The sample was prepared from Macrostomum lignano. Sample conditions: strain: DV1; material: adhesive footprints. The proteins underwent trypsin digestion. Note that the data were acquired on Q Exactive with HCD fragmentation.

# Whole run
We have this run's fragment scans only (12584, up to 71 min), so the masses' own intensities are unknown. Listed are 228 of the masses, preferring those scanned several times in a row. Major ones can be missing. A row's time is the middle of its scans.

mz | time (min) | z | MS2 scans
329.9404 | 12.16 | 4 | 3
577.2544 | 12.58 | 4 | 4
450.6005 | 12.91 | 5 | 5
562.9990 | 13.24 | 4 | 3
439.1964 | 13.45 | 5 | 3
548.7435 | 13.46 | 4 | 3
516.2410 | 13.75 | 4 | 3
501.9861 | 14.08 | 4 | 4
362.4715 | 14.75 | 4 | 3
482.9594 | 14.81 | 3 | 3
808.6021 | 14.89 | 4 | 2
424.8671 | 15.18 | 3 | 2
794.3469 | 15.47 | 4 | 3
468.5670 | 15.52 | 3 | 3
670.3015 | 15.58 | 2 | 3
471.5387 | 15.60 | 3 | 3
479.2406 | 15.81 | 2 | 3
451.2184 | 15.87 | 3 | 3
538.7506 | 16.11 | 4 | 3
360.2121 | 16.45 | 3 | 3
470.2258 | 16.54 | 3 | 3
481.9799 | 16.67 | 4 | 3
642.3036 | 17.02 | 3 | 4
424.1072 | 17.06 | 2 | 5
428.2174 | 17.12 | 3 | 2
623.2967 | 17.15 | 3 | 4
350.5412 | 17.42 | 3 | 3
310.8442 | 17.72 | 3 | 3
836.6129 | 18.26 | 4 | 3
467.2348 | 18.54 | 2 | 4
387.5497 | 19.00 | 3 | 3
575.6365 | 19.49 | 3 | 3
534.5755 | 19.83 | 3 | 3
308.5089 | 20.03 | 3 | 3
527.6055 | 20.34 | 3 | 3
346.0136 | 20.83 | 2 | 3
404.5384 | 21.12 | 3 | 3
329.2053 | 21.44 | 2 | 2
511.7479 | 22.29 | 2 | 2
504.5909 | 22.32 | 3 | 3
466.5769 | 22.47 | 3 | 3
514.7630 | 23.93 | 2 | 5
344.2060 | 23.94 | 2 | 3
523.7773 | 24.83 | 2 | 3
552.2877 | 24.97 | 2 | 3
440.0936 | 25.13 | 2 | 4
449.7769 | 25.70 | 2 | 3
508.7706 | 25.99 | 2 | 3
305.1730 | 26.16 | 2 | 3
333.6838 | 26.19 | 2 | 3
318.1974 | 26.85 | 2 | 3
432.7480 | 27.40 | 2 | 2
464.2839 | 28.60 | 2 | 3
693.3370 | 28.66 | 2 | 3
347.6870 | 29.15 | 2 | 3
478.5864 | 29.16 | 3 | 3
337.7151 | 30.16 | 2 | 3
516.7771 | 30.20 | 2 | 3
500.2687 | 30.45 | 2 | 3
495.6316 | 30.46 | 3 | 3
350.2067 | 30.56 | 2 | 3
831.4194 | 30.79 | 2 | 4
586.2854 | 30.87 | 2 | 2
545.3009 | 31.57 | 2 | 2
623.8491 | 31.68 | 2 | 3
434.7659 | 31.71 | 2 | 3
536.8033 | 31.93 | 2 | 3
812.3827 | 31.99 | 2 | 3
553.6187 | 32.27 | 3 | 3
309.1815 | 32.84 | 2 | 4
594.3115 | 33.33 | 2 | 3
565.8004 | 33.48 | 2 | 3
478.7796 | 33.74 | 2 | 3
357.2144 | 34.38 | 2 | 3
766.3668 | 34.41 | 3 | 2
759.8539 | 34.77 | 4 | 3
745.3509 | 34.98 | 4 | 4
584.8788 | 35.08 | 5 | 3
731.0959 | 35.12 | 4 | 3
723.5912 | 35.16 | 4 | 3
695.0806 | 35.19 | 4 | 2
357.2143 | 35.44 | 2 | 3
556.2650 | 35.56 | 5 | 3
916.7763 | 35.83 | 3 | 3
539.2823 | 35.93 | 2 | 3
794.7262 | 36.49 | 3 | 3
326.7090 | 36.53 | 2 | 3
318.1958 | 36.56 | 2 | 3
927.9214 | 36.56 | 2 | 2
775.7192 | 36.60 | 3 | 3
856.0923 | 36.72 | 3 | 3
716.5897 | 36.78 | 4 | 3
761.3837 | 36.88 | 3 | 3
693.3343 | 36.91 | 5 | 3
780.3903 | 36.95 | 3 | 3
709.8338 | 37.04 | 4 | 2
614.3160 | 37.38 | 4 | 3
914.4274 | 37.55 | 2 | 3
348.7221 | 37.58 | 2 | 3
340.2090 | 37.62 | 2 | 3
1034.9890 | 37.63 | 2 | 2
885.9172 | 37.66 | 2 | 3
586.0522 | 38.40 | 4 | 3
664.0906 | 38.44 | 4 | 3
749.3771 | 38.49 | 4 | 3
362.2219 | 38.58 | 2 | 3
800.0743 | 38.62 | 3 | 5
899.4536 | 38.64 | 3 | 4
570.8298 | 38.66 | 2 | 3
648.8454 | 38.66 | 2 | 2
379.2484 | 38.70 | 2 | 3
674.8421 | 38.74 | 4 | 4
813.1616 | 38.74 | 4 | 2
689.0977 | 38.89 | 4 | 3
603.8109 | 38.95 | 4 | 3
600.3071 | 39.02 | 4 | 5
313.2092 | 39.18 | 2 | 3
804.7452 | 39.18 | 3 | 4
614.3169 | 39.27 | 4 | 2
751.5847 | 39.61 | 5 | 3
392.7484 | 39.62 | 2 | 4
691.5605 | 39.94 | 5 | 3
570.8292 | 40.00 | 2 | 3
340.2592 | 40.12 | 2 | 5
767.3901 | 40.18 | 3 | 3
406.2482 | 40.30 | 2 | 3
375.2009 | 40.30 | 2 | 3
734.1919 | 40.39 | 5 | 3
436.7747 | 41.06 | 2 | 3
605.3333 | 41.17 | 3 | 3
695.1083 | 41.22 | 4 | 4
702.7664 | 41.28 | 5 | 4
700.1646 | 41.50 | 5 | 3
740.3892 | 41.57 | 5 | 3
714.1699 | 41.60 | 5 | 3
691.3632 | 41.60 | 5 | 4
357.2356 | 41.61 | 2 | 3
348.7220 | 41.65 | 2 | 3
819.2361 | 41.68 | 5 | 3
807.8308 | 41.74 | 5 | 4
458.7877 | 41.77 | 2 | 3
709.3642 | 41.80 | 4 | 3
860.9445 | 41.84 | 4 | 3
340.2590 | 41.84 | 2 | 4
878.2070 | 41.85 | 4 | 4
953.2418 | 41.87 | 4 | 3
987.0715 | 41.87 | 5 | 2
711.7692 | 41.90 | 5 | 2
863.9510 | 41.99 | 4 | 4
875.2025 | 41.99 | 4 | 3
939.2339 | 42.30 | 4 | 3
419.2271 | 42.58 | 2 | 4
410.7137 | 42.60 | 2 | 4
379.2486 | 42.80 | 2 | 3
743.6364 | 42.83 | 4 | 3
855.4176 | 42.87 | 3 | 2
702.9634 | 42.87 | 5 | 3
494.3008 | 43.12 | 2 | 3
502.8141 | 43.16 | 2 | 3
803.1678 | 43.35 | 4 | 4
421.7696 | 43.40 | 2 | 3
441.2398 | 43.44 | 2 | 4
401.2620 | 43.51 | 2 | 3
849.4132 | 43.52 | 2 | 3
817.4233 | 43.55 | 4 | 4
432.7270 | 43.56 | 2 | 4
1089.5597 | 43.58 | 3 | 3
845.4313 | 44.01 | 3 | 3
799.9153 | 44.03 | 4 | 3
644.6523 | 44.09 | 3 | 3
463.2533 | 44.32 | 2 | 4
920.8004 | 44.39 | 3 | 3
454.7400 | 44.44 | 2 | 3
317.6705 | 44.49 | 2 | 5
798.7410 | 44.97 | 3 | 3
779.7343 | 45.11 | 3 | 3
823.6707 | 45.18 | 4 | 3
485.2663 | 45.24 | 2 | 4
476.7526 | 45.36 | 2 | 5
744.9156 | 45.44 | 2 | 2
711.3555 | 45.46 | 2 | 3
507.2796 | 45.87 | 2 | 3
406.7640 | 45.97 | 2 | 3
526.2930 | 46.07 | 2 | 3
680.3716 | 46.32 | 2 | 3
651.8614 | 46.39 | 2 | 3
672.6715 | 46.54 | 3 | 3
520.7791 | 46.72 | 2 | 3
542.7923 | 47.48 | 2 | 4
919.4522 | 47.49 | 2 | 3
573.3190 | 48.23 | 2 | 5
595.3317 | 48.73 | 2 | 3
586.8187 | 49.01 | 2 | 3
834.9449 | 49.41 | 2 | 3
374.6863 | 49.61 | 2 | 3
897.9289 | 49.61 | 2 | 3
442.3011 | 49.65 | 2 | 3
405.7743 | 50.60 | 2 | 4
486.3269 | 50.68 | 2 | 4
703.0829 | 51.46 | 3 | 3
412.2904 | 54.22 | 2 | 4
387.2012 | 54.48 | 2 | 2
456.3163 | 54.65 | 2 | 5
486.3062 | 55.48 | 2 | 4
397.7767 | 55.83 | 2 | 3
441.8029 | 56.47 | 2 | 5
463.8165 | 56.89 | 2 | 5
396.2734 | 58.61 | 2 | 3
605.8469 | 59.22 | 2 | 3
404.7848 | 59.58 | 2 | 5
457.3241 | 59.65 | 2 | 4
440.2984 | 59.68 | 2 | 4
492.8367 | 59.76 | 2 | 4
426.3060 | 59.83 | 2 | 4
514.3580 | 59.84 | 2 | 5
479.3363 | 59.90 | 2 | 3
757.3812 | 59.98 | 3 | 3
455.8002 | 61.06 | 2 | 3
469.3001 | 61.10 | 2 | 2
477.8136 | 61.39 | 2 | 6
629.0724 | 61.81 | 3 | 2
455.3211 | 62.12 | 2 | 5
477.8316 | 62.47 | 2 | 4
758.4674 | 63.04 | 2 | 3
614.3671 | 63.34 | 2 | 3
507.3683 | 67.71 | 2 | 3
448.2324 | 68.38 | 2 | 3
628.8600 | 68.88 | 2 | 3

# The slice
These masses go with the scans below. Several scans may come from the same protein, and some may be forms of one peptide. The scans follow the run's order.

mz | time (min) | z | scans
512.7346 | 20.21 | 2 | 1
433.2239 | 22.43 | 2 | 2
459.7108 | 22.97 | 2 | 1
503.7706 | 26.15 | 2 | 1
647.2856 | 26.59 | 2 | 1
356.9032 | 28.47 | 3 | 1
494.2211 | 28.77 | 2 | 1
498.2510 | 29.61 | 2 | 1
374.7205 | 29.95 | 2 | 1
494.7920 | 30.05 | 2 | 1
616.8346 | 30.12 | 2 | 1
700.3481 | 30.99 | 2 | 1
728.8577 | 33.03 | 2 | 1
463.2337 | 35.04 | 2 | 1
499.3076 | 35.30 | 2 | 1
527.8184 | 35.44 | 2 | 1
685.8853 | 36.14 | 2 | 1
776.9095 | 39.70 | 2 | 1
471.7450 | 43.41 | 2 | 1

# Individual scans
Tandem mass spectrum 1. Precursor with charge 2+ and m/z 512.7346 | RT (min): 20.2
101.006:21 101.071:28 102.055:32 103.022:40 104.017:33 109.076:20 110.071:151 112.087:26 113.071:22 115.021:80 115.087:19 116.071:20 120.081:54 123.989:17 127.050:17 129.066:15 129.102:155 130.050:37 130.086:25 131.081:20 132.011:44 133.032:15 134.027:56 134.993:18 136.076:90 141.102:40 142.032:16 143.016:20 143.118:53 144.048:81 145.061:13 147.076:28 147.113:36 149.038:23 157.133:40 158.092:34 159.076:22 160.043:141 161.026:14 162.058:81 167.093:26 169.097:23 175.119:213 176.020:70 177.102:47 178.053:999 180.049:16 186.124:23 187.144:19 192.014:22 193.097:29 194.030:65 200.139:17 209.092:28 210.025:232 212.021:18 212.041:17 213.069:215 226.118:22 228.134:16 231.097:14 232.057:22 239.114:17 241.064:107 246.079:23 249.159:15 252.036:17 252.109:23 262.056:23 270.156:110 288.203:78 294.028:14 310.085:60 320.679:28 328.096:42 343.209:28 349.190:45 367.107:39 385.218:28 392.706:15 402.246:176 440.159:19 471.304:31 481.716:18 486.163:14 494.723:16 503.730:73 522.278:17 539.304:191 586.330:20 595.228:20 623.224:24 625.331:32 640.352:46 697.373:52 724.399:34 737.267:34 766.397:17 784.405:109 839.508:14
Peak assignments: 175.119 -> y1+ | 288.203 -> y2+ | 402.246 -> y3+ | 539.304 -> y4+ | 270.156 -> y4++ | 640.352 -> y5+ | 320.679 -> y5++ | 697.373 -> y6+ | 349.190 -> y6++ | 784.405 -> y7+ | 392.706 -> y7++ | 241.064 -> b2+ | 328.096 -> b3+ | 486.163 -> b5+ | 623.224 -> b6+ | 737.267 -> b7+ | 158.092 -> y1-NH3+ | 385.218 -> y3-NH3+ | 522.278 -> y4-NH3+ | 766.397 -> y7-H2O+ | 310.085 -> b3-H2O+ | 367.107 -> b4-H2O+ | 213.069 -> a2+ | 595.228 -> a6+ | 503.730 -> prec-H2O++ | 110.071 -> immonium H | 112.087 -> immonium R-NH3
Candidates, best first:
1. C[+39.9949]PSGTHNIR (confidence 0.70)
Protein: SUEL-type lectin domain-containing protein (A0A1I8JL43), if the peptide is right

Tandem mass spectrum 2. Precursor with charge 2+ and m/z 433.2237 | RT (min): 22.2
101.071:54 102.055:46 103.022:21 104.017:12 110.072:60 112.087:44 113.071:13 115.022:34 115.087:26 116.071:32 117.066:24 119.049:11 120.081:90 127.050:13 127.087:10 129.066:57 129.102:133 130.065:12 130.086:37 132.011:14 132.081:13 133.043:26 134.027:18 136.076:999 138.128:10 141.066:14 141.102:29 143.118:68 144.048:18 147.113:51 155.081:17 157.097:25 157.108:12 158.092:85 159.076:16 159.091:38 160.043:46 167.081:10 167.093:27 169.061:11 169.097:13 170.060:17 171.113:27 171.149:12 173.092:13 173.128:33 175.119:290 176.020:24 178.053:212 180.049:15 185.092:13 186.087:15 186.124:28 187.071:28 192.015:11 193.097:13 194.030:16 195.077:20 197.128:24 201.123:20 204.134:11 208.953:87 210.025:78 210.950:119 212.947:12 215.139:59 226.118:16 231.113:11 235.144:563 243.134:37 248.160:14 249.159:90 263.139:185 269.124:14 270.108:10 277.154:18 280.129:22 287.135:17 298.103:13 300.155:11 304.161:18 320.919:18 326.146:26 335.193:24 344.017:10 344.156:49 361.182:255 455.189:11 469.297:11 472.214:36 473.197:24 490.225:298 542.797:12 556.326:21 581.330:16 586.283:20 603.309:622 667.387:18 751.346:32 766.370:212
Peak assignments: 175.119 -> y1+ | 304.161 -> y2+ | 361.182 -> y3+ | 490.225 -> y4+ | 603.309 -> y5+ | 766.370 -> y6+ | 263.139 -> b2+ | 157.108 -> y1-H2O+ | 158.092 -> y1-NH3+ | 287.135 -> y2-NH3+ | 344.156 -> y3-NH3+ | 472.214 -> y4-H2O+ | 473.197 -> y4-NH3+ | 586.283 -> y5-NH3+ | 235.144 -> a2+ | 159.076 -> int EG-CO | 169.061 -> int EG-H2O | 187.071 -> int EG | 215.139 -> int IE-CO | 243.134 -> int IE | 249.159 -> int YI-CO | 277.154 -> int YI | 300.155 -> int IEG | 102.055 -> immonium E | 112.087 -> immonium R-NH3 | 136.076 -> immonium Y
Candidates, best first:
1. VYIEGER (confidence 0.99)
Protein: SUEL-type lectin domain-containing protein (A0A1I8JL43)

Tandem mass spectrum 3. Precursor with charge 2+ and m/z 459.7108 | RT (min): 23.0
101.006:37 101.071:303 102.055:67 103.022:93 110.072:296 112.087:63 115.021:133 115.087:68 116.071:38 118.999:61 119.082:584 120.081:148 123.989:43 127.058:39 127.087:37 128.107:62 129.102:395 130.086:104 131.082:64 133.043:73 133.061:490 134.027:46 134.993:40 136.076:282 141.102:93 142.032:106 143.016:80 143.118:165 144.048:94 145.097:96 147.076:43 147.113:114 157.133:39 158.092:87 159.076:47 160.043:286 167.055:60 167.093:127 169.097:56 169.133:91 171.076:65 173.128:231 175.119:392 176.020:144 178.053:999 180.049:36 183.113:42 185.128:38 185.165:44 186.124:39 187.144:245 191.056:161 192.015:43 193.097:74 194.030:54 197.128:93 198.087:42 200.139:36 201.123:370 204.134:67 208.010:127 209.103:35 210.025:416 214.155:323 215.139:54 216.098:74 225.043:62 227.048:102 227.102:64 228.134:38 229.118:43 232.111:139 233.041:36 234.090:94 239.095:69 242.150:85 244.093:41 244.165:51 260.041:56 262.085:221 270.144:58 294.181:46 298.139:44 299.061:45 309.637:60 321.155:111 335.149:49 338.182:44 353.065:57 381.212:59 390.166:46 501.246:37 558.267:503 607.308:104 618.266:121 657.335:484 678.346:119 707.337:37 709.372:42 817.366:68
Peak assignments: 175.119 -> y1+ | 338.182 -> y2+ | 501.246 -> y3+ | 558.267 -> y4+ | 657.335 -> y5+ | 817.366 -> y6+ | 262.085 -> b2+ | 158.092 -> y1-NH3+ | 321.155 -> y2-NH3+ | 234.090 -> a2+ | 112.087 -> immonium R-NH3 | 133.043 -> immonium C(cam) | 136.076 -> immonium Y
Candidates, best first:
1. TC[+57.0215]VGYYR (confidence 0.99)
Protein: SUEL-type lectin domain-containing protein (A0A1I8JL43)

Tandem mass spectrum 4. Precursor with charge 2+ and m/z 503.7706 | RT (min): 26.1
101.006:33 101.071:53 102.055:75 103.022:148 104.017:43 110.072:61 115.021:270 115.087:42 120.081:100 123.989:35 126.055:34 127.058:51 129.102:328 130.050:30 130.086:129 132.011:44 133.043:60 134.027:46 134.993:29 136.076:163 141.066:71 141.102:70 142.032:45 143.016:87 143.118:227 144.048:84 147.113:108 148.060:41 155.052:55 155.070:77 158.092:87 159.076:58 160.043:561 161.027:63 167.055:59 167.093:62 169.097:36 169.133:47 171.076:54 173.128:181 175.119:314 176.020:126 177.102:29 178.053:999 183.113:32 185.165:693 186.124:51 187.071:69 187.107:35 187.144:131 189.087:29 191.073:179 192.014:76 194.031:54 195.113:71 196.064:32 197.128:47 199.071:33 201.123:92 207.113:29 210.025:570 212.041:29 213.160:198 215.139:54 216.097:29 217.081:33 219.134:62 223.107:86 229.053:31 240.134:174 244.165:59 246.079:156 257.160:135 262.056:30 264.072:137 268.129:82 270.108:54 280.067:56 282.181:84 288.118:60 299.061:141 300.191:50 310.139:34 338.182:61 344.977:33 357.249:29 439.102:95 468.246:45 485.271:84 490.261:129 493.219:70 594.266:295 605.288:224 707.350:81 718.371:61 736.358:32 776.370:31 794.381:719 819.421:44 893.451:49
Peak assignments: 175.119 -> y1+ | 493.219 -> y4+ | 594.266 -> y5+ | 707.350 -> y6+ | 794.381 -> y7+ | 893.451 -> y8+ | 213.160 -> b2+ | 300.191 -> b3+ | 158.092 -> y1-NH3+ | 776.370 -> y7-H2O+ | 282.181 -> b3-H2O+ | 185.165 -> a2+ | 133.043 -> immonium C(cam)
Candidates, best first:
1. LVSITSC[+57.0215]AR (confidence 0.99)
Protein: SUEL-type lectin domain-containing protein (A0A1I8JL43)

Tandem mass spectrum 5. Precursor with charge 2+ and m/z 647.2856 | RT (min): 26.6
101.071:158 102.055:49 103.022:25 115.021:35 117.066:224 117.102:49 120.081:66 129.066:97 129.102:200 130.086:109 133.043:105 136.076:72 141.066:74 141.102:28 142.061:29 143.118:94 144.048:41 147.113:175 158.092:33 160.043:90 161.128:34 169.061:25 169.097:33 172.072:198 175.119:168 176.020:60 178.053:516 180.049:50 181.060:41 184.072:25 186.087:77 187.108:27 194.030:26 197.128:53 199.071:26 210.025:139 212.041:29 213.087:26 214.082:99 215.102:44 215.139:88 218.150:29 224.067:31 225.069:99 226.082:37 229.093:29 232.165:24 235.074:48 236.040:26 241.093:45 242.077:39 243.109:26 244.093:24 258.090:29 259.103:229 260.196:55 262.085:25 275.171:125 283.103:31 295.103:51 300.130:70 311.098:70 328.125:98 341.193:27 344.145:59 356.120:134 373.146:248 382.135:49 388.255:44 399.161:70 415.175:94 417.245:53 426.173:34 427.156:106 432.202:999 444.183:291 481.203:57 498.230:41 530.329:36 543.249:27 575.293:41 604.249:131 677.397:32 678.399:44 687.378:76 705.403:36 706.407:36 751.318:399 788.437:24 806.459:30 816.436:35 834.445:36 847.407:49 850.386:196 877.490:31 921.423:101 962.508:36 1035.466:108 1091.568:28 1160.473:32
Peak assignments: 175.119 -> y1+ | 432.202 -> y3+ | 604.249 -> y5+ | 751.318 -> y6+ | 850.386 -> y7+ | 921.423 -> y8+ | 1035.466 -> y9+ | 259.103 -> b2+ | 373.146 -> b3+ | 444.183 -> b4+ | 543.249 -> b5+ | 158.092 -> y1-NH3+ | 415.175 -> y3-NH3+ | 241.093 -> b2-H2O+ | 242.077 -> b2-NH3+ | 356.120 -> b3-NH3+ | 426.173 -> b4-H2O+ | 427.156 -> b4-NH3+ | 117.066 -> a1+ | 186.087 -> int NA | 213.087 -> int DP | 229.093 -> int NN | 258.090 -> int PC[+57.0215] | 300.130 -> int NNA | 120.081 -> immonium F | 133.043 -> immonium C(cam)
Candidates, best first:
1. [+57.0215]-SNNAVFGDPC[+57.0215]R (confidence 0.70)
Protein: SUEL-type lectin domain-containing protein (A0A1I8JL43), if the peptide is right

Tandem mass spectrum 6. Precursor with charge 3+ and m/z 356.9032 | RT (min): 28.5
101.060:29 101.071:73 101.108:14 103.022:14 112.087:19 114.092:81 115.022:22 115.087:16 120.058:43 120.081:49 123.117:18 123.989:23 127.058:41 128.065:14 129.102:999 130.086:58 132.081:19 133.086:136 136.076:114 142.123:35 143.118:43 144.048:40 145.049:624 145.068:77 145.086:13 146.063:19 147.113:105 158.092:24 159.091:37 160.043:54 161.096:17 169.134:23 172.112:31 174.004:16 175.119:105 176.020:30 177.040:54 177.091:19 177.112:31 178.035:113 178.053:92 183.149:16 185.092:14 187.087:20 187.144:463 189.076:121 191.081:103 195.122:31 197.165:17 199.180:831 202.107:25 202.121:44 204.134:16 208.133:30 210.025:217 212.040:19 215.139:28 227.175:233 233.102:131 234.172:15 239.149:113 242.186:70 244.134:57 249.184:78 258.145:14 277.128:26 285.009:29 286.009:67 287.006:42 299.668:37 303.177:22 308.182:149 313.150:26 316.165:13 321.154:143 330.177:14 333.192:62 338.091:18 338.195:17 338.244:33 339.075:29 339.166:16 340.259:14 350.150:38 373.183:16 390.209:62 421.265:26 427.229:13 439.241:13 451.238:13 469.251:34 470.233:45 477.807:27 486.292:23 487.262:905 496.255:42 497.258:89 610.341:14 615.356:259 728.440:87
Peak assignments: 175.119 -> y1+ | 303.177 -> y3+ | 390.209 -> y4+ | 487.262 -> y5+ | 244.134 -> y5++ | 615.356 -> y6+ | 308.182 -> y6++ | 728.440 -> y7+ | 421.265 -> y8++ | 477.807 -> y9++ | 227.175 -> b2+ | 340.259 -> b3+ | 158.092 -> y1-NH3+ | 373.183 -> y4-NH3+ | 469.251 -> y5-H2O+ | 470.233 -> y5-NH3+ | 299.668 -> y6-NH3++ | 199.180 -> a2+ | 313.150 -> int PSGA | 101.108 -> immonium K | 112.087 -> immonium R-NH3
Candidates, best first:
1. LLLIKPSGAR at M+1 (confidence 0.99)
Protein: SUEL-type lectin domain-containing protein (A0A1I8JL43)

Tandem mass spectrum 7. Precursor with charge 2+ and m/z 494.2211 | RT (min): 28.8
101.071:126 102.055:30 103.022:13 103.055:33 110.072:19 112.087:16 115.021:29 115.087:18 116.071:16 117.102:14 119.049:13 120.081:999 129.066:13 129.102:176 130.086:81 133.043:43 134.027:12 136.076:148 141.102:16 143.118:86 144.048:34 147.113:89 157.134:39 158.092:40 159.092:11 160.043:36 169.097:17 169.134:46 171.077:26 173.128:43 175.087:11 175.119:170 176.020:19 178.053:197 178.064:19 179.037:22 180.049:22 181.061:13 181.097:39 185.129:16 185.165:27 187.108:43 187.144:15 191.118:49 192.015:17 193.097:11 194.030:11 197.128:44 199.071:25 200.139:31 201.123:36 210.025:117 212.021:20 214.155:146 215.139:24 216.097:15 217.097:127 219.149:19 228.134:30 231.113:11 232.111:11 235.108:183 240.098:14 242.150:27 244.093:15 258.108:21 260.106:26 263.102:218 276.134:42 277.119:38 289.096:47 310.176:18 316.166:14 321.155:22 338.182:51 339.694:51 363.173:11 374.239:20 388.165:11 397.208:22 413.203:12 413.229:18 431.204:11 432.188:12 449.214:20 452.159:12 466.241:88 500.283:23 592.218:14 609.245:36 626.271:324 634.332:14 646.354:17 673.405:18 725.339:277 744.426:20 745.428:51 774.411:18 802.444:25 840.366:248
Peak assignments: 175.119 -> y1+ | 338.182 -> y2+ | 466.241 -> y3+ | 626.271 -> y4+ | 725.339 -> y5+ | 363.173 -> y5++ | 840.366 -> y6+ | 263.102 -> b2+ | 158.092 -> y1-NH3+ | 321.155 -> y2-NH3+ | 449.214 -> y3-NH3+ | 609.245 -> y4-NH3+ | 235.108 -> a2+ | 232.111 -> int VC[+57.0215]-CO | 260.106 -> int VC[+57.0215] | 289.096 -> int C[+57.0215]Q | 388.165 -> int VC[+57.0215]Q | 452.159 -> int C[+57.0215]QY | 101.071 -> immonium Q | 112.087 -> immonium R-NH3 | 120.081 -> immonium F | 133.043 -> immonium C(cam) | 136.076 -> immonium Y
Candidates, best first:
1. FDVC[+57.0215]QYR (confidence 0.99)
Protein: SUEL-type lectin domain-containing protein (A0A1I8JL43)

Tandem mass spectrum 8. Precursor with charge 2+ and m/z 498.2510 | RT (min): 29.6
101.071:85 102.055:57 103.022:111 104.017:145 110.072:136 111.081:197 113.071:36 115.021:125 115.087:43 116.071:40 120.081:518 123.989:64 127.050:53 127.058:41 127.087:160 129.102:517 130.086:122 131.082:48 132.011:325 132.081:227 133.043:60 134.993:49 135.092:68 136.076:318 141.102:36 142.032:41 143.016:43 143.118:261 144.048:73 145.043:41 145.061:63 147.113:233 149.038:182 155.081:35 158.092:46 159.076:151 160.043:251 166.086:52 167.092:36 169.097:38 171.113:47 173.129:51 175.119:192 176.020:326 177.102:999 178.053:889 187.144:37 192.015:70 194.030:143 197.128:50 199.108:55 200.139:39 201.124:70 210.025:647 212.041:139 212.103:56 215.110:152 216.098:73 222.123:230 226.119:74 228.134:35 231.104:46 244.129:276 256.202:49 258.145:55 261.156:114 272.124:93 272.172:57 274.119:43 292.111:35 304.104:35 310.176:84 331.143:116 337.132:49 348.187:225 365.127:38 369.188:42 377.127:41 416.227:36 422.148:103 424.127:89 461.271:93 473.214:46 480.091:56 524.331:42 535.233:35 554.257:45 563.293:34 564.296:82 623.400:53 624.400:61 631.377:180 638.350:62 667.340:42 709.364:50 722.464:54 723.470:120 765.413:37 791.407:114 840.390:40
Peak assignments: 147.113 -> y1+ | 261.156 -> y2+ | 348.187 -> y3+ | 461.271 -> y4+ | 631.377 -> y6+ | 791.407 -> y7+ | 365.127 -> b2+ | 422.148 -> b3+ | 535.233 -> b4+ | 129.102 -> y1-H2O+ | 130.086 -> y1-NH3+ | 244.129 -> y2-NH3+ | 177.102 -> a1+ | 337.132 -> a2+ | 331.143 -> int C[+57.0215]GL | 120.081 -> immonium F | 133.043 -> immonium C(cam)
Candidates, best first:
1. [+57.0215]-FC[+57.0215]GLISNK (confidence 0.90)
Protein: SUEL-type lectin domain-containing protein (A0A1I8JL43)

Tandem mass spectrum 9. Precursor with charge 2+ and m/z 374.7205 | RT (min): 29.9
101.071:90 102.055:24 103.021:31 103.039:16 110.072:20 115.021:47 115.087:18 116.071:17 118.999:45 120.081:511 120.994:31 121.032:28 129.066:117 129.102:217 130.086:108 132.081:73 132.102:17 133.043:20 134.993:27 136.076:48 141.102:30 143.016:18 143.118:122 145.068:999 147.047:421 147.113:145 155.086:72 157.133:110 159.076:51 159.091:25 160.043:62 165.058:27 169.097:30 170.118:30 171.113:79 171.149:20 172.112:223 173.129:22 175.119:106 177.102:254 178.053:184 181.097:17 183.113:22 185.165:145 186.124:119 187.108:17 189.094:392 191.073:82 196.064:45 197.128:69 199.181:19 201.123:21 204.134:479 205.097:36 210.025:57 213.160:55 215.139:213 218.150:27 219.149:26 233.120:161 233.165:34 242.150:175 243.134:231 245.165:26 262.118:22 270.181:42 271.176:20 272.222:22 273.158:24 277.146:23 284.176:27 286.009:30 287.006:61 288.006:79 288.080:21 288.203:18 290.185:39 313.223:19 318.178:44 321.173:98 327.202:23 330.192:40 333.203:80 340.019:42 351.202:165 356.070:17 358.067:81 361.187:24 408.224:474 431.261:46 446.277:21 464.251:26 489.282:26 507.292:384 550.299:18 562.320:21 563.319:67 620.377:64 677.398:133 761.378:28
Peak assignments: 147.113 -> y1+ | 204.134 -> y2+ | 351.202 -> y3+ | 408.224 -> y4+ | 507.292 -> y5+ | 620.377 -> y6+ | 677.398 -> y7+ | 129.066 -> b2+ | 242.150 -> b3+ | 129.102 -> y1-H2O+ | 130.086 -> y1-NH3+ | 186.124 -> y2-H2O+ | 187.108 -> y2-NH3+ | 101.071 -> a2+ | 262.118 -> int GFG | 270.181 -> int GLV | 327.202 -> int GLVG | 361.187 -> int VGFG | 120.081 -> immonium F
Candidates, best first:
1. AGLVGFGK (confidence 0.99)
Protein: SUEL-type lectin domain-containing protein (A0A1I8JL43)

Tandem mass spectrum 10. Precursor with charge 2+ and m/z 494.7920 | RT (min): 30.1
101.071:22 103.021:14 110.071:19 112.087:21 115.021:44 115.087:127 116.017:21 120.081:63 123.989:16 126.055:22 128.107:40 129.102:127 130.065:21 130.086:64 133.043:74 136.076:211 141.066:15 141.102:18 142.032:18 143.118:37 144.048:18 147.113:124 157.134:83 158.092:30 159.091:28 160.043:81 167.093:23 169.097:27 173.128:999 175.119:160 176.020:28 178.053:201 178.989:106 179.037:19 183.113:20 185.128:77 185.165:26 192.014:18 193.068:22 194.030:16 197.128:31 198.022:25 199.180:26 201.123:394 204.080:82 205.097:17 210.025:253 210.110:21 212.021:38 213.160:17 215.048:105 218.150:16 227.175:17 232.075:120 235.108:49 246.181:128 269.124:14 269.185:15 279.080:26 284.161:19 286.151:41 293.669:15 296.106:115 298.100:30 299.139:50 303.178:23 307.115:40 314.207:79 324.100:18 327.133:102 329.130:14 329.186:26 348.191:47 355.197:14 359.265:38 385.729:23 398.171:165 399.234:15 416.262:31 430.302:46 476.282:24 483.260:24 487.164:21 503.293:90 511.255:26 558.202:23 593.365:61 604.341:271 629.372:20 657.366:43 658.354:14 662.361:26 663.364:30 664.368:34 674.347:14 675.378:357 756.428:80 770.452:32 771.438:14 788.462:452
Peak assignments: 175.119 -> y1+ | 303.178 -> y2+ | 416.262 -> y3+ | 503.293 -> y4+ | 604.341 -> y5+ | 675.378 -> y6+ | 788.462 -> y7+ | 201.123 -> b2+ | 314.207 -> b3+ | 158.092 -> y1-NH3+ | 286.151 -> y2-NH3+ | 399.234 -> y3-NH3+ | 293.669 -> y5-H2O++ | 657.366 -> y6-H2O+ | 658.354 -> y6-NH3+ | 329.186 -> y6-H2O++ | 770.452 -> y7-H2O+ | 771.438 -> y7-NH3+ | 385.729 -> y7-H2O++ | 183.113 -> b2-H2O+ | 173.128 -> a2+ | 157.134 -> int LA-CO | 185.128 -> int LA | 199.180 -> int IL-CO | 227.175 -> int IL | 101.071 -> immonium Q | 112.087 -> immonium R-NH3
Candidates, best first:
1. SILATSLQR (confidence 0.99)
Protein: SUEL-type lectin domain-containing protein (A0A1I8JL43)
Likely also present: AC[+57.0215]YYAIVK/2 at m/z 494.25, with 147.113 -> y1+ | 232.075 -> b2+ | 246.181 -> y2+ | 359.265 -> y3+ | 430.302 -> y4+ | 558.202 -> b4+ | 593.365 -> y5+ | 756.428 -> y6+

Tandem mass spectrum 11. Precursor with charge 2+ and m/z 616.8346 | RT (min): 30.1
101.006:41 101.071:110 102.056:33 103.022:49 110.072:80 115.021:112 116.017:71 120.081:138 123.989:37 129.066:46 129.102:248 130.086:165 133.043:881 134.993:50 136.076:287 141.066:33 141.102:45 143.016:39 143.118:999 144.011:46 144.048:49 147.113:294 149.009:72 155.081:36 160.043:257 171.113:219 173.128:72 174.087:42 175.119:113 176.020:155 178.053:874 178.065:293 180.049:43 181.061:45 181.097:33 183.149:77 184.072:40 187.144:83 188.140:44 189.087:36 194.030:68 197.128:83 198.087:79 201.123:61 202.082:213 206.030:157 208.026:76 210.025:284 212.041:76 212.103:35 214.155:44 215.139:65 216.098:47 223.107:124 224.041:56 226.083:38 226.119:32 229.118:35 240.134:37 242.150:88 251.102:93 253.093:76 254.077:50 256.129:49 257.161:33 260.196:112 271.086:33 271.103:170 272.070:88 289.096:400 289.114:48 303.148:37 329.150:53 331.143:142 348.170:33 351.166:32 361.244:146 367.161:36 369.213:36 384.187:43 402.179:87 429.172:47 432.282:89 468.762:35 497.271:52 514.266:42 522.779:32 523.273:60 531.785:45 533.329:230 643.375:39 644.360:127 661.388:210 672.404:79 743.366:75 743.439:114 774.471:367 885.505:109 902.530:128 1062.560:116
Peak assignments: 147.113 -> y1+ | 260.196 -> y2+ | 361.244 -> y3+ | 432.282 -> y4+ | 533.329 -> y5+ | 661.388 -> y6+ | 774.471 -> y7+ | 902.530 -> y8+ | 1062.560 -> y9+ | 531.785 -> y9++ | 171.113 -> b2+ | 331.143 -> b3+ | 129.102 -> y1-H2O+ | 130.086 -> y1-NH3+ | 643.375 -> y6-H2O+ | 644.360 -> y6-NH3+ | 885.505 -> y8-NH3+ | 522.779 -> y9-H2O++ | 523.273 -> y9-NH3++ | 143.118 -> a2+ | 303.148 -> a3+ | 402.179 -> int LC[+57.0215]Q | 101.071 -> immonium Q | 133.043 -> immonium C(cam)
Candidates, best first:
1. GLC[+57.0215]QLQTATIK (confidence 0.99)
Protein: SUEL-type lectin domain-containing protein (A0A1I8JL43)

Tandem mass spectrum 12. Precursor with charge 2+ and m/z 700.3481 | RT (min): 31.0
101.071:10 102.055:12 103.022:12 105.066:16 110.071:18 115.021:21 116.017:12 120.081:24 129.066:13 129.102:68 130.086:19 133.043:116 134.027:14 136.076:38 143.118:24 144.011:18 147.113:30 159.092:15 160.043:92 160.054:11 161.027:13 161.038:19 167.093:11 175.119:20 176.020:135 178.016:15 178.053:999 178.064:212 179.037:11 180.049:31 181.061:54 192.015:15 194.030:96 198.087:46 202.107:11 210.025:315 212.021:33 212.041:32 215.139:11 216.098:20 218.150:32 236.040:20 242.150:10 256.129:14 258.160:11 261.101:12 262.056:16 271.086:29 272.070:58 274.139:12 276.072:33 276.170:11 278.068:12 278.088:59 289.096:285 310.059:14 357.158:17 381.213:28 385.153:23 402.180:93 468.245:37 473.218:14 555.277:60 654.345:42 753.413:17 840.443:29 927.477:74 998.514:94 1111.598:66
Peak assignments: 147.113 -> y1+ | 218.150 -> y2+ | 381.213 -> y3+ | 468.245 -> y4+ | 555.277 -> y5+ | 654.345 -> y6+ | 753.413 -> y7+ | 840.443 -> y8+ | 927.477 -> y9+ | 998.514 -> y10+ | 1111.598 -> y11+ | 289.096 -> b2+ | 402.180 -> b3+ | 473.218 -> b4+ | 129.102 -> y1-H2O+ | 130.086 -> y1-NH3+ | 271.086 -> b2-H2O+ | 272.070 -> b2-NH3+ | 385.153 -> b3-NH3+ | 133.043 -> a1+ | 261.101 -> a2+ | 256.129 -> int SSV-H2O | 274.139 -> int SSV | 101.071 -> immonium Q | 136.076 -> immonium Y
Candidates, best first:
1. C[+57.0215]QLASSVVSSYAK (confidence 0.99)
Protein: SUEL-type lectin domain-containing protein (A0A1I8JL43)

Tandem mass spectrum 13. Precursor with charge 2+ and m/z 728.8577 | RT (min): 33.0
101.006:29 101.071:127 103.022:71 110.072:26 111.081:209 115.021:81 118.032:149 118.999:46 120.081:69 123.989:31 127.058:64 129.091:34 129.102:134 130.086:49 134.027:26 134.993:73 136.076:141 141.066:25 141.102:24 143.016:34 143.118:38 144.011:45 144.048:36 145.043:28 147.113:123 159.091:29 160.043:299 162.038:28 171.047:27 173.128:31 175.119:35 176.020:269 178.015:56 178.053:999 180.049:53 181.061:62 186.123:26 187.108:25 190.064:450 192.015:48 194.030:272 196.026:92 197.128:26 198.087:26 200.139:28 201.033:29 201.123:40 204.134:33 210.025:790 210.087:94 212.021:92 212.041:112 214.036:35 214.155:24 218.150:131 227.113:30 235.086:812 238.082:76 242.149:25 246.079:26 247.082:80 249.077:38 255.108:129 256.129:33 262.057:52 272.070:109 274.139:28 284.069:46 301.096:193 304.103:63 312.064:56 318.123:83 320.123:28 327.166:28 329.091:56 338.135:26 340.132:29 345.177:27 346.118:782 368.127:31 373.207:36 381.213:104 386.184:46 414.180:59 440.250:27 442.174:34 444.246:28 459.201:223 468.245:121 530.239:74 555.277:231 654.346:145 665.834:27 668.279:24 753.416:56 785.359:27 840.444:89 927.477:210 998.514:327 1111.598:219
Relative to scan 12, this peptide measures about 57.02 Da heavier. Shared peaks include scan 12's y4+, y5+, y6+, y7+, y8+, y9+, y10+ and y11+. Shifted by that mass: scan 12's b2+ to 346.118, b3+ to 459.201, b4+ to 530.239.
Peak assignments: 147.113 -> y1+ | 218.150 -> y2+ | 381.213 -> y3+ | 468.245 -> y4+ | 555.277 -> y5+ | 654.346 -> y6+ | 753.416 -> y7+ | 840.444 -> y8+ | 927.477 -> y9+ | 998.514 -> y10+ | 1111.598 -> y11+ | 346.118 -> b2+ | 459.201 -> b3+ | 530.239 -> b4+ | 129.102 -> y1-H2O+ | 130.086 -> y1-NH3+ | 200.139 -> y2-H2O+ | 201.123 -> y2-NH3+ | 329.091 -> b2-NH3+ | 442.174 -> b3-NH3+ | 785.359 -> b7-H2O+ | 190.064 -> a1+ | 318.123 -> a2+ | 256.129 -> int SSV-H2O | 274.139 -> int SSV | 320.123 -> int SSY-H2O | 338.135 -> int SSY | 345.177 -> int ASSV | 373.207 -> int SSVV | 101.071 -> immonium Q | 136.076 -> immonium Y
Candidates, best first:
1. [+57.0215]-C[+57.0215]QLASSVVSSYAK (confidence 0.65)
Protein: SUEL-type lectin domain-containing protein (A0A1I8JL43), if the peptide is right

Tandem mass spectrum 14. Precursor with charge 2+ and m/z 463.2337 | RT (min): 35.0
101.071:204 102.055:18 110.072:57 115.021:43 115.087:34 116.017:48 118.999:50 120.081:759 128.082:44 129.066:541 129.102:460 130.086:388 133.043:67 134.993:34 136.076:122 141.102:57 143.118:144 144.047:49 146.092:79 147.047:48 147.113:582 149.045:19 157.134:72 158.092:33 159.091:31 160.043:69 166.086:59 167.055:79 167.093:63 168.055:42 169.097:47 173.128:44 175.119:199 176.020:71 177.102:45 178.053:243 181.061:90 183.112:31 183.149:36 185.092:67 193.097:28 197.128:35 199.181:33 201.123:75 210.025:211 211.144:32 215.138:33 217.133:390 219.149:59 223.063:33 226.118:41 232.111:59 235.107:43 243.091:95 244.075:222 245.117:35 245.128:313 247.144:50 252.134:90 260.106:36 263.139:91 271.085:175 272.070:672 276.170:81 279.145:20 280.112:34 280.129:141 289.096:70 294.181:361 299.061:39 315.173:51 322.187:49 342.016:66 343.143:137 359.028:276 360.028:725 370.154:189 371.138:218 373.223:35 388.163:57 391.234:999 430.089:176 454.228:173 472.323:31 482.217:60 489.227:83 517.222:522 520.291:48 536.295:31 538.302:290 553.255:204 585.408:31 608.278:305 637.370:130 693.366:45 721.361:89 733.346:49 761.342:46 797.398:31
Peak assignments: 147.113 -> y1+ | 294.181 -> y2+ | 391.234 -> y3+ | 538.302 -> y4+ | 637.370 -> y5+ | 797.398 -> y6+ | 289.096 -> b2+ | 388.163 -> b3+ | 129.102 -> y1-H2O+ | 130.086 -> y1-NH3+ | 276.170 -> y2-H2O+ | 373.223 -> y3-H2O+ | 520.291 -> y4-H2O+ | 271.085 -> b2-H2O+ | 272.070 -> b2-NH3+ | 370.154 -> b3-H2O+ | 371.138 -> b3-NH3+ | 517.222 -> b4-H2O+ | 761.342 -> b6-H2O+ | 101.071 -> a1+ | 454.228 -> prec-H2O++ | 217.133 -> int FP-CO | 219.149 -> int VF-CO | 232.111 -> int C[+57.0215]V-CO | 245.128 -> int FP | 247.144 -> int VF | 260.106 -> int C[+57.0215]V | 120.081 -> immonium F | 133.043 -> immonium C(cam)
Candidates, best first:
1. QC[+57.0215]VFPFK (confidence 0.99)
Protein: SUEL-type lectin domain-containing protein (A0A1I8JL43)

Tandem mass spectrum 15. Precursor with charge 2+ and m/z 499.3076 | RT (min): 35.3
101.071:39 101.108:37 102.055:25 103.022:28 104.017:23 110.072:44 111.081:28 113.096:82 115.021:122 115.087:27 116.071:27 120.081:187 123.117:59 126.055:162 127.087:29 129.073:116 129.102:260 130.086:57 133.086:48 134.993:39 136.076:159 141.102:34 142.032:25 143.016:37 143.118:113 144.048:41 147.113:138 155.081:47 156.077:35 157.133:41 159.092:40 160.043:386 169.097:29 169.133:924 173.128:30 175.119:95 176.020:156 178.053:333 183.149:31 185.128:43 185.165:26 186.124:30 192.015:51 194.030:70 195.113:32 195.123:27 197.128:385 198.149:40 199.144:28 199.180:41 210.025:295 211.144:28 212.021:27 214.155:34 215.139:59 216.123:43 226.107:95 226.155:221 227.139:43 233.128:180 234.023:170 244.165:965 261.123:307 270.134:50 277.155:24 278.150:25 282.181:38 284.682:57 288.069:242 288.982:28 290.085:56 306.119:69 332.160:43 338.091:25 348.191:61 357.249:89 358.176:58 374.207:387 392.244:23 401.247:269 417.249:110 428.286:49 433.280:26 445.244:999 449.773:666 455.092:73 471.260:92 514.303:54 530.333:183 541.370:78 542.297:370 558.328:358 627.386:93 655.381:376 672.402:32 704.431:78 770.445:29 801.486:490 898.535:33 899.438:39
Peak assignments: 147.113 -> y1+ | 244.165 -> y2+ | 357.249 -> y3+ | 428.286 -> y4+ | 541.370 -> y5+ | 704.431 -> y6+ | 801.486 -> y7+ | 401.247 -> y7++ | 898.535 -> y8+ | 449.773 -> y8++ | 197.128 -> b2+ | 129.102 -> y1-H2O+ | 130.086 -> y1-NH3+ | 226.155 -> y2-H2O+ | 227.139 -> y2-NH3+ | 169.133 -> a2+ | 282.181 -> int AIP | 348.191 -> int YLA | 358.176 -> int PPY | 374.207 -> int PYL | 445.244 -> int PYLA | 471.260 -> int PPYL | 542.297 -> int PPYLA | 558.328 -> int PYLAI | 655.381 -> int PPYLAI | 101.108 -> immonium K | 136.076 -> immonium Y
Candidates, best first:
1. VPPYLAIPK (confidence 0.99)
Protein: SUEL-type lectin domain-containing protein (A0A1I8JL43)

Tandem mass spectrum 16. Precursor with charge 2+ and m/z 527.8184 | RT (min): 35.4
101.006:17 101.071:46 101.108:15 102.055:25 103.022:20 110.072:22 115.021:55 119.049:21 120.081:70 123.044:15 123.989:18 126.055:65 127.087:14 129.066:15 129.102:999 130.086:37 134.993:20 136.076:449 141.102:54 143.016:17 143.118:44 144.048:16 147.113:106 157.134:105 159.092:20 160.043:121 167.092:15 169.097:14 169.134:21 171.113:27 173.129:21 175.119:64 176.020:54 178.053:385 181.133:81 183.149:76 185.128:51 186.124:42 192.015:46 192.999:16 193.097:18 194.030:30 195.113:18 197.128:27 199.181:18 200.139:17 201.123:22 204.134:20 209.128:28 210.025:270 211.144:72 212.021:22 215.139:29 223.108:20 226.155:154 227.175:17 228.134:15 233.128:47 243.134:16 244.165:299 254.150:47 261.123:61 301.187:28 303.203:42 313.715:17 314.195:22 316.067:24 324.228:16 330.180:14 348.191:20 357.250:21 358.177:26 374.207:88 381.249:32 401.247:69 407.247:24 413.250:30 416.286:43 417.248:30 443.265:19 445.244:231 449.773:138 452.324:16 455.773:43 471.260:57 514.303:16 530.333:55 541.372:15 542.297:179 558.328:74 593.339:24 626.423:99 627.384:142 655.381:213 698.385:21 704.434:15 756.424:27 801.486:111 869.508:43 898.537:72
Against scan 15, the neutral mass is about 57.02 Da heavier. Shared peaks include that scan's y2+, y3+, y5+, y6+, y7+, y7++, y8+ and y8++. Shifted by that mass: that scan's b2+ to 254.150.
Peak assignments: 147.113 -> y1+ | 244.165 -> y2+ | 357.250 -> y3+ | 541.372 -> y5+ | 704.434 -> y6+ | 801.486 -> y7+ | 401.247 -> y7++ | 898.537 -> y8+ | 449.773 -> y8++ | 254.150 -> b2+ | 698.385 -> b6+ | 130.086 -> y1-NH3+ | 129.102 -> a1+ | 226.155 -> a2+ | 348.191 -> int YLA | 358.177 -> int PPY | 374.207 -> int PYL | 445.244 -> int PYLA | 471.260 -> int PPYL | 542.297 -> int PPYLA | 558.328 -> int PYLAI | 655.381 -> int PPYLAI | 101.108 -> immonium K | 136.076 -> immonium Y
Candidates, best first:
1. [+57.0215]-VPPYLAIPK (confidence 0.90)
Protein: SUEL-type lectin domain-containing protein (A0A1I8JL43)

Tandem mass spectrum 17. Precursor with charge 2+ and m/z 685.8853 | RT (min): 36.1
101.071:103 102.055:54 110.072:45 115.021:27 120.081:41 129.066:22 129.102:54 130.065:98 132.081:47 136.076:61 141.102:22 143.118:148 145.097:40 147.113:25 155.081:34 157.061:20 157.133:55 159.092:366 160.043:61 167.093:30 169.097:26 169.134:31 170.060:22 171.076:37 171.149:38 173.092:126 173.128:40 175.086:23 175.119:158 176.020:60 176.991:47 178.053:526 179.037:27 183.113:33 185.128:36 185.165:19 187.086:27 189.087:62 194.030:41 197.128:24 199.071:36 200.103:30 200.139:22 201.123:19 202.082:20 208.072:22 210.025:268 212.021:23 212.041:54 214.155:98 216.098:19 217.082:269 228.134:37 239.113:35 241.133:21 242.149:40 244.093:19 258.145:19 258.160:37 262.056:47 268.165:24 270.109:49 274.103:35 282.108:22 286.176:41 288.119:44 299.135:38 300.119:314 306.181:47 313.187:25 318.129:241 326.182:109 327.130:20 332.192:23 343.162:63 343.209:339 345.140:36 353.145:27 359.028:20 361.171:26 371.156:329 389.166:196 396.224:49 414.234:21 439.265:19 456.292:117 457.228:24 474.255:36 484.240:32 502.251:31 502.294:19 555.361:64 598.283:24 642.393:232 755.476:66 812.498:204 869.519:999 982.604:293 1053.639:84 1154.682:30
Peak assignments: 175.119 -> y1+ | 343.209 -> y3+ | 456.292 -> y4+ | 555.361 -> y5+ | 642.393 -> y6+ | 755.476 -> y7+ | 812.498 -> y8+ | 869.519 -> y9+ | 982.604 -> y10+ | 1053.639 -> y11+ | 1154.682 -> y12+ | 217.082 -> b2+ | 318.129 -> b3+ | 389.166 -> b4+ | 502.251 -> b5+ | 326.182 -> y3-NH3+ | 439.265 -> y4-NH3+ | 199.071 -> b2-H2O+ | 300.119 -> b3-H2O+ | 371.156 -> b4-H2O+ | 484.240 -> b5-H2O+ | 598.283 -> b7-H2O+ | 189.087 -> a2+ | 361.171 -> a4+ | 474.255 -> a5+ | 141.102 -> int PA-CO | 145.097 -> int TA-CO | 155.081 -> int TA-H2O | 157.133 -> int AI-CO | 169.097 -> int PA | 173.092 -> int TA | 173.128 -> int LS-CO | 183.113 -> int LS-H2O | 185.128 -> int AI | 201.123 -> int LS | 228.134 -> int IGG | 242.149 -> int AIG | 258.145 -> int GLS | 268.165 -> int TAI-H2O | 270.109 -> int DTA-H2O | 286.176 -> int TAI | 288.119 -> int DTA
Candidates, best first:
1. TDTAIGGLSVIPAR (confidence 0.99)
Protein: SUEL-type lectin domain-containing protein (A0A1I8JL43)

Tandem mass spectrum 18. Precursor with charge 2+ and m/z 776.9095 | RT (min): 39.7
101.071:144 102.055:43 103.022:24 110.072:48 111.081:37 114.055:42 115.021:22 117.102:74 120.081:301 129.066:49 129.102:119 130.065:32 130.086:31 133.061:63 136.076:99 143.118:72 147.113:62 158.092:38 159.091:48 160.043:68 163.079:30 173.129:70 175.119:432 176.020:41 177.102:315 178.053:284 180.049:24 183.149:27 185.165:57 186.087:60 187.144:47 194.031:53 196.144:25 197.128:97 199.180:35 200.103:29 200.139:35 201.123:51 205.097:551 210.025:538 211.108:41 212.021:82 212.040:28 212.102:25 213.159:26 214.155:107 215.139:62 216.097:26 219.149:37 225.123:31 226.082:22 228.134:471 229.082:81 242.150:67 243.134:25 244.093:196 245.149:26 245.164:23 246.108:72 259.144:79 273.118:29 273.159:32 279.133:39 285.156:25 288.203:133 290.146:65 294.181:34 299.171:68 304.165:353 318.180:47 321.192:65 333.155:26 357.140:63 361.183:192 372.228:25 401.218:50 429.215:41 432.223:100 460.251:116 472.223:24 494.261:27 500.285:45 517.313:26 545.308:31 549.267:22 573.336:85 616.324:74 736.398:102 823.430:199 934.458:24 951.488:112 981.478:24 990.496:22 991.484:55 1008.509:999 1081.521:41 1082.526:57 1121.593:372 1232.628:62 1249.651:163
Peak assignments: 175.119 -> y1+ | 290.146 -> y2+ | 361.183 -> y3+ | 460.251 -> y4+ | 573.336 -> y5+ | 736.398 -> y6+ | 823.430 -> y7+ | 951.488 -> y8+ | 1008.509 -> y9+ | 1121.593 -> y10+ | 1249.651 -> y11+ | 205.097 -> b2+ | 304.165 -> b3+ | 432.223 -> b4+ | 545.308 -> b5+ | 158.092 -> y1-NH3+ | 273.118 -> y2-NH3+ | 934.458 -> y8-NH3+ | 990.496 -> y9-H2O+ | 991.484 -> y9-NH3+ | 1232.628 -> y11-NH3+ | 616.324 -> y11-H2O++ | 177.102 -> a2+ | 517.313 -> a5+ | 185.165 -> int LV-CO | 186.087 -> int GQ | 200.139 -> int VQ-CO | 213.159 -> int LV | 214.155 -> int QI-CO | 216.097 -> int QS | 228.134 -> int VQ | 242.150 -> int QI | 299.171 -> int QIG | 101.071 -> immonium Q | 120.081 -> immonium F | 136.076 -> immonium Y
Candidates, best first:
1. GFVQIGQSYLVADR (confidence 0.99)
Protein: SUEL-type lectin domain-containing protein (A0A1I8JL43)

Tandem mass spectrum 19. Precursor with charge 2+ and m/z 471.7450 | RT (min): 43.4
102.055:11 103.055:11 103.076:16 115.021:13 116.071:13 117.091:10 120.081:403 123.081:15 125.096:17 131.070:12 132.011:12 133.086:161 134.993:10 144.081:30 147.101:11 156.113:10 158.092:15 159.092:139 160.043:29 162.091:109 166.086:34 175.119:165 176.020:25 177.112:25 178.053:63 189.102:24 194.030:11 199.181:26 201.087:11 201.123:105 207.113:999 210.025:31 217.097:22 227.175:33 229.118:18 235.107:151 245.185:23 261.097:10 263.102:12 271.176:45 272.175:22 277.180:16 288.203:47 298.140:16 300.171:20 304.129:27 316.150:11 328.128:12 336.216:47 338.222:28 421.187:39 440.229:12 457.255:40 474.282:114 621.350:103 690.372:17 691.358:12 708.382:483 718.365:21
Peak assignments: 175.119 -> y1+ | 288.203 -> y2+ | 474.282 -> y3+ | 621.350 -> y4+ | 708.382 -> y5+ | 235.107 -> b2+ | 158.092 -> y1-NH3+ | 271.176 -> y2-NH3+ | 457.255 -> y3-NH3+ | 690.372 -> y5-H2O+ | 691.358 -> y5-NH3+ | 217.097 -> b2-H2O+ | 304.129 -> b3-H2O+ | 207.113 -> a2+ | 272.175 -> int WL-CO | 300.171 -> int WL | 421.187 -> int SFW | 120.081 -> immonium F | 159.092 -> immonium W
Candidates, best first:
1. SFSFWLR (confidence 0.99)
Protein: SUEL-type lectin domain-containing protein (A0A1I8JL43)

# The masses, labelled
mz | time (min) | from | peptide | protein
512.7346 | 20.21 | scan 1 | C[+39.9949]PSGTHNIR (uncertain) | SUEL-type lectin domain-containing protein (A0A1I8JL43), if the peptide is right
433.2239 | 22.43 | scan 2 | VYIEGER | SUEL-type lectin domain-containing protein (A0A1I8JL43)
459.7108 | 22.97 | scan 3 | TC[+57.0215]VGYYR | SUEL-type lectin domain-containing protein (A0A1I8JL43)
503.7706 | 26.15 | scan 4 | LVSITSC[+57.0215]AR | SUEL-type lectin domain-containing protein (A0A1I8JL43)
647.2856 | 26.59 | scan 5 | [+57.0215]-SNNAVFGDPC[+57.0215]R (uncertain) | SUEL-type lectin domain-containing protein (A0A1I8JL43), if the peptide is right
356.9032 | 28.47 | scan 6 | LLLIKPSGAR at M+1 | SUEL-type lectin domain-containing protein (A0A1I8JL43)
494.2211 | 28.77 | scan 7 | FDVC[+57.0215]QYR | SUEL-type lectin domain-containing protein (A0A1I8JL43)
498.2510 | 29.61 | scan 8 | [+57.0215]-FC[+57.0215]GLISNK | SUEL-type lectin domain-containing protein (A0A1I8JL43)
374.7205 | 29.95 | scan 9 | AGLVGFGK | SUEL-type lectin domain-containing protein (A0A1I8JL43)
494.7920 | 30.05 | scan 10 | SILATSLQR | SUEL-type lectin domain-containing protein (A0A1I8JL43)
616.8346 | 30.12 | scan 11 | GLC[+57.0215]QLQTATIK | SUEL-type lectin domain-containing protein (A0A1I8JL43)
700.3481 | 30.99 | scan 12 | C[+57.0215]QLASSVVSSYAK | SUEL-type lectin domain-containing protein (A0A1I8JL43)
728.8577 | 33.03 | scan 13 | [+57.0215]-C[+57.0215]QLASSVVSSYAK (uncertain) | SUEL-type lectin domain-containing protein (A0A1I8JL43), if the peptide is right
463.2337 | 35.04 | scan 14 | QC[+57.0215]VFPFK | SUEL-type lectin domain-containing protein (A0A1I8JL43)
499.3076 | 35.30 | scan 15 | VPPYLAIPK | SUEL-type lectin domain-containing protein (A0A1I8JL43)
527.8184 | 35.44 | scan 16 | [+57.0215]-VPPYLAIPK | SUEL-type lectin domain-containing protein (A0A1I8JL43)
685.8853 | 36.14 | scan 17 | TDTAIGGLSVIPAR | SUEL-type lectin domain-containing protein (A0A1I8JL43)
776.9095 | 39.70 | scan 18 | GFVQIGQSYLVADR | SUEL-type lectin domain-containing protein (A0A1I8JL43)
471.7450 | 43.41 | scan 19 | SFSFWLR | SUEL-type lectin domain-containing protein (A0A1I8JL43)

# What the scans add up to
- Scans 2, 3, 4, 6, 7, 8, 9, 10, 11, 12, 14, 15, 16, 17, 18 and 19: 15 peptides of SUEL-type lectin domain-containing protein (A0A1I8JL43). These scans cover residues 415-427, 837-843, 1001-1009, 1325-1331, 1701-1710, 2006-2014, 2200-2207, 2584-2597, 2627-2634, 2658-2664, 2876-2898, 3329-3339, 3440-3446 and 3496-3502 of its 4266 residues. Scans 1, 5 and 13 may belong here too.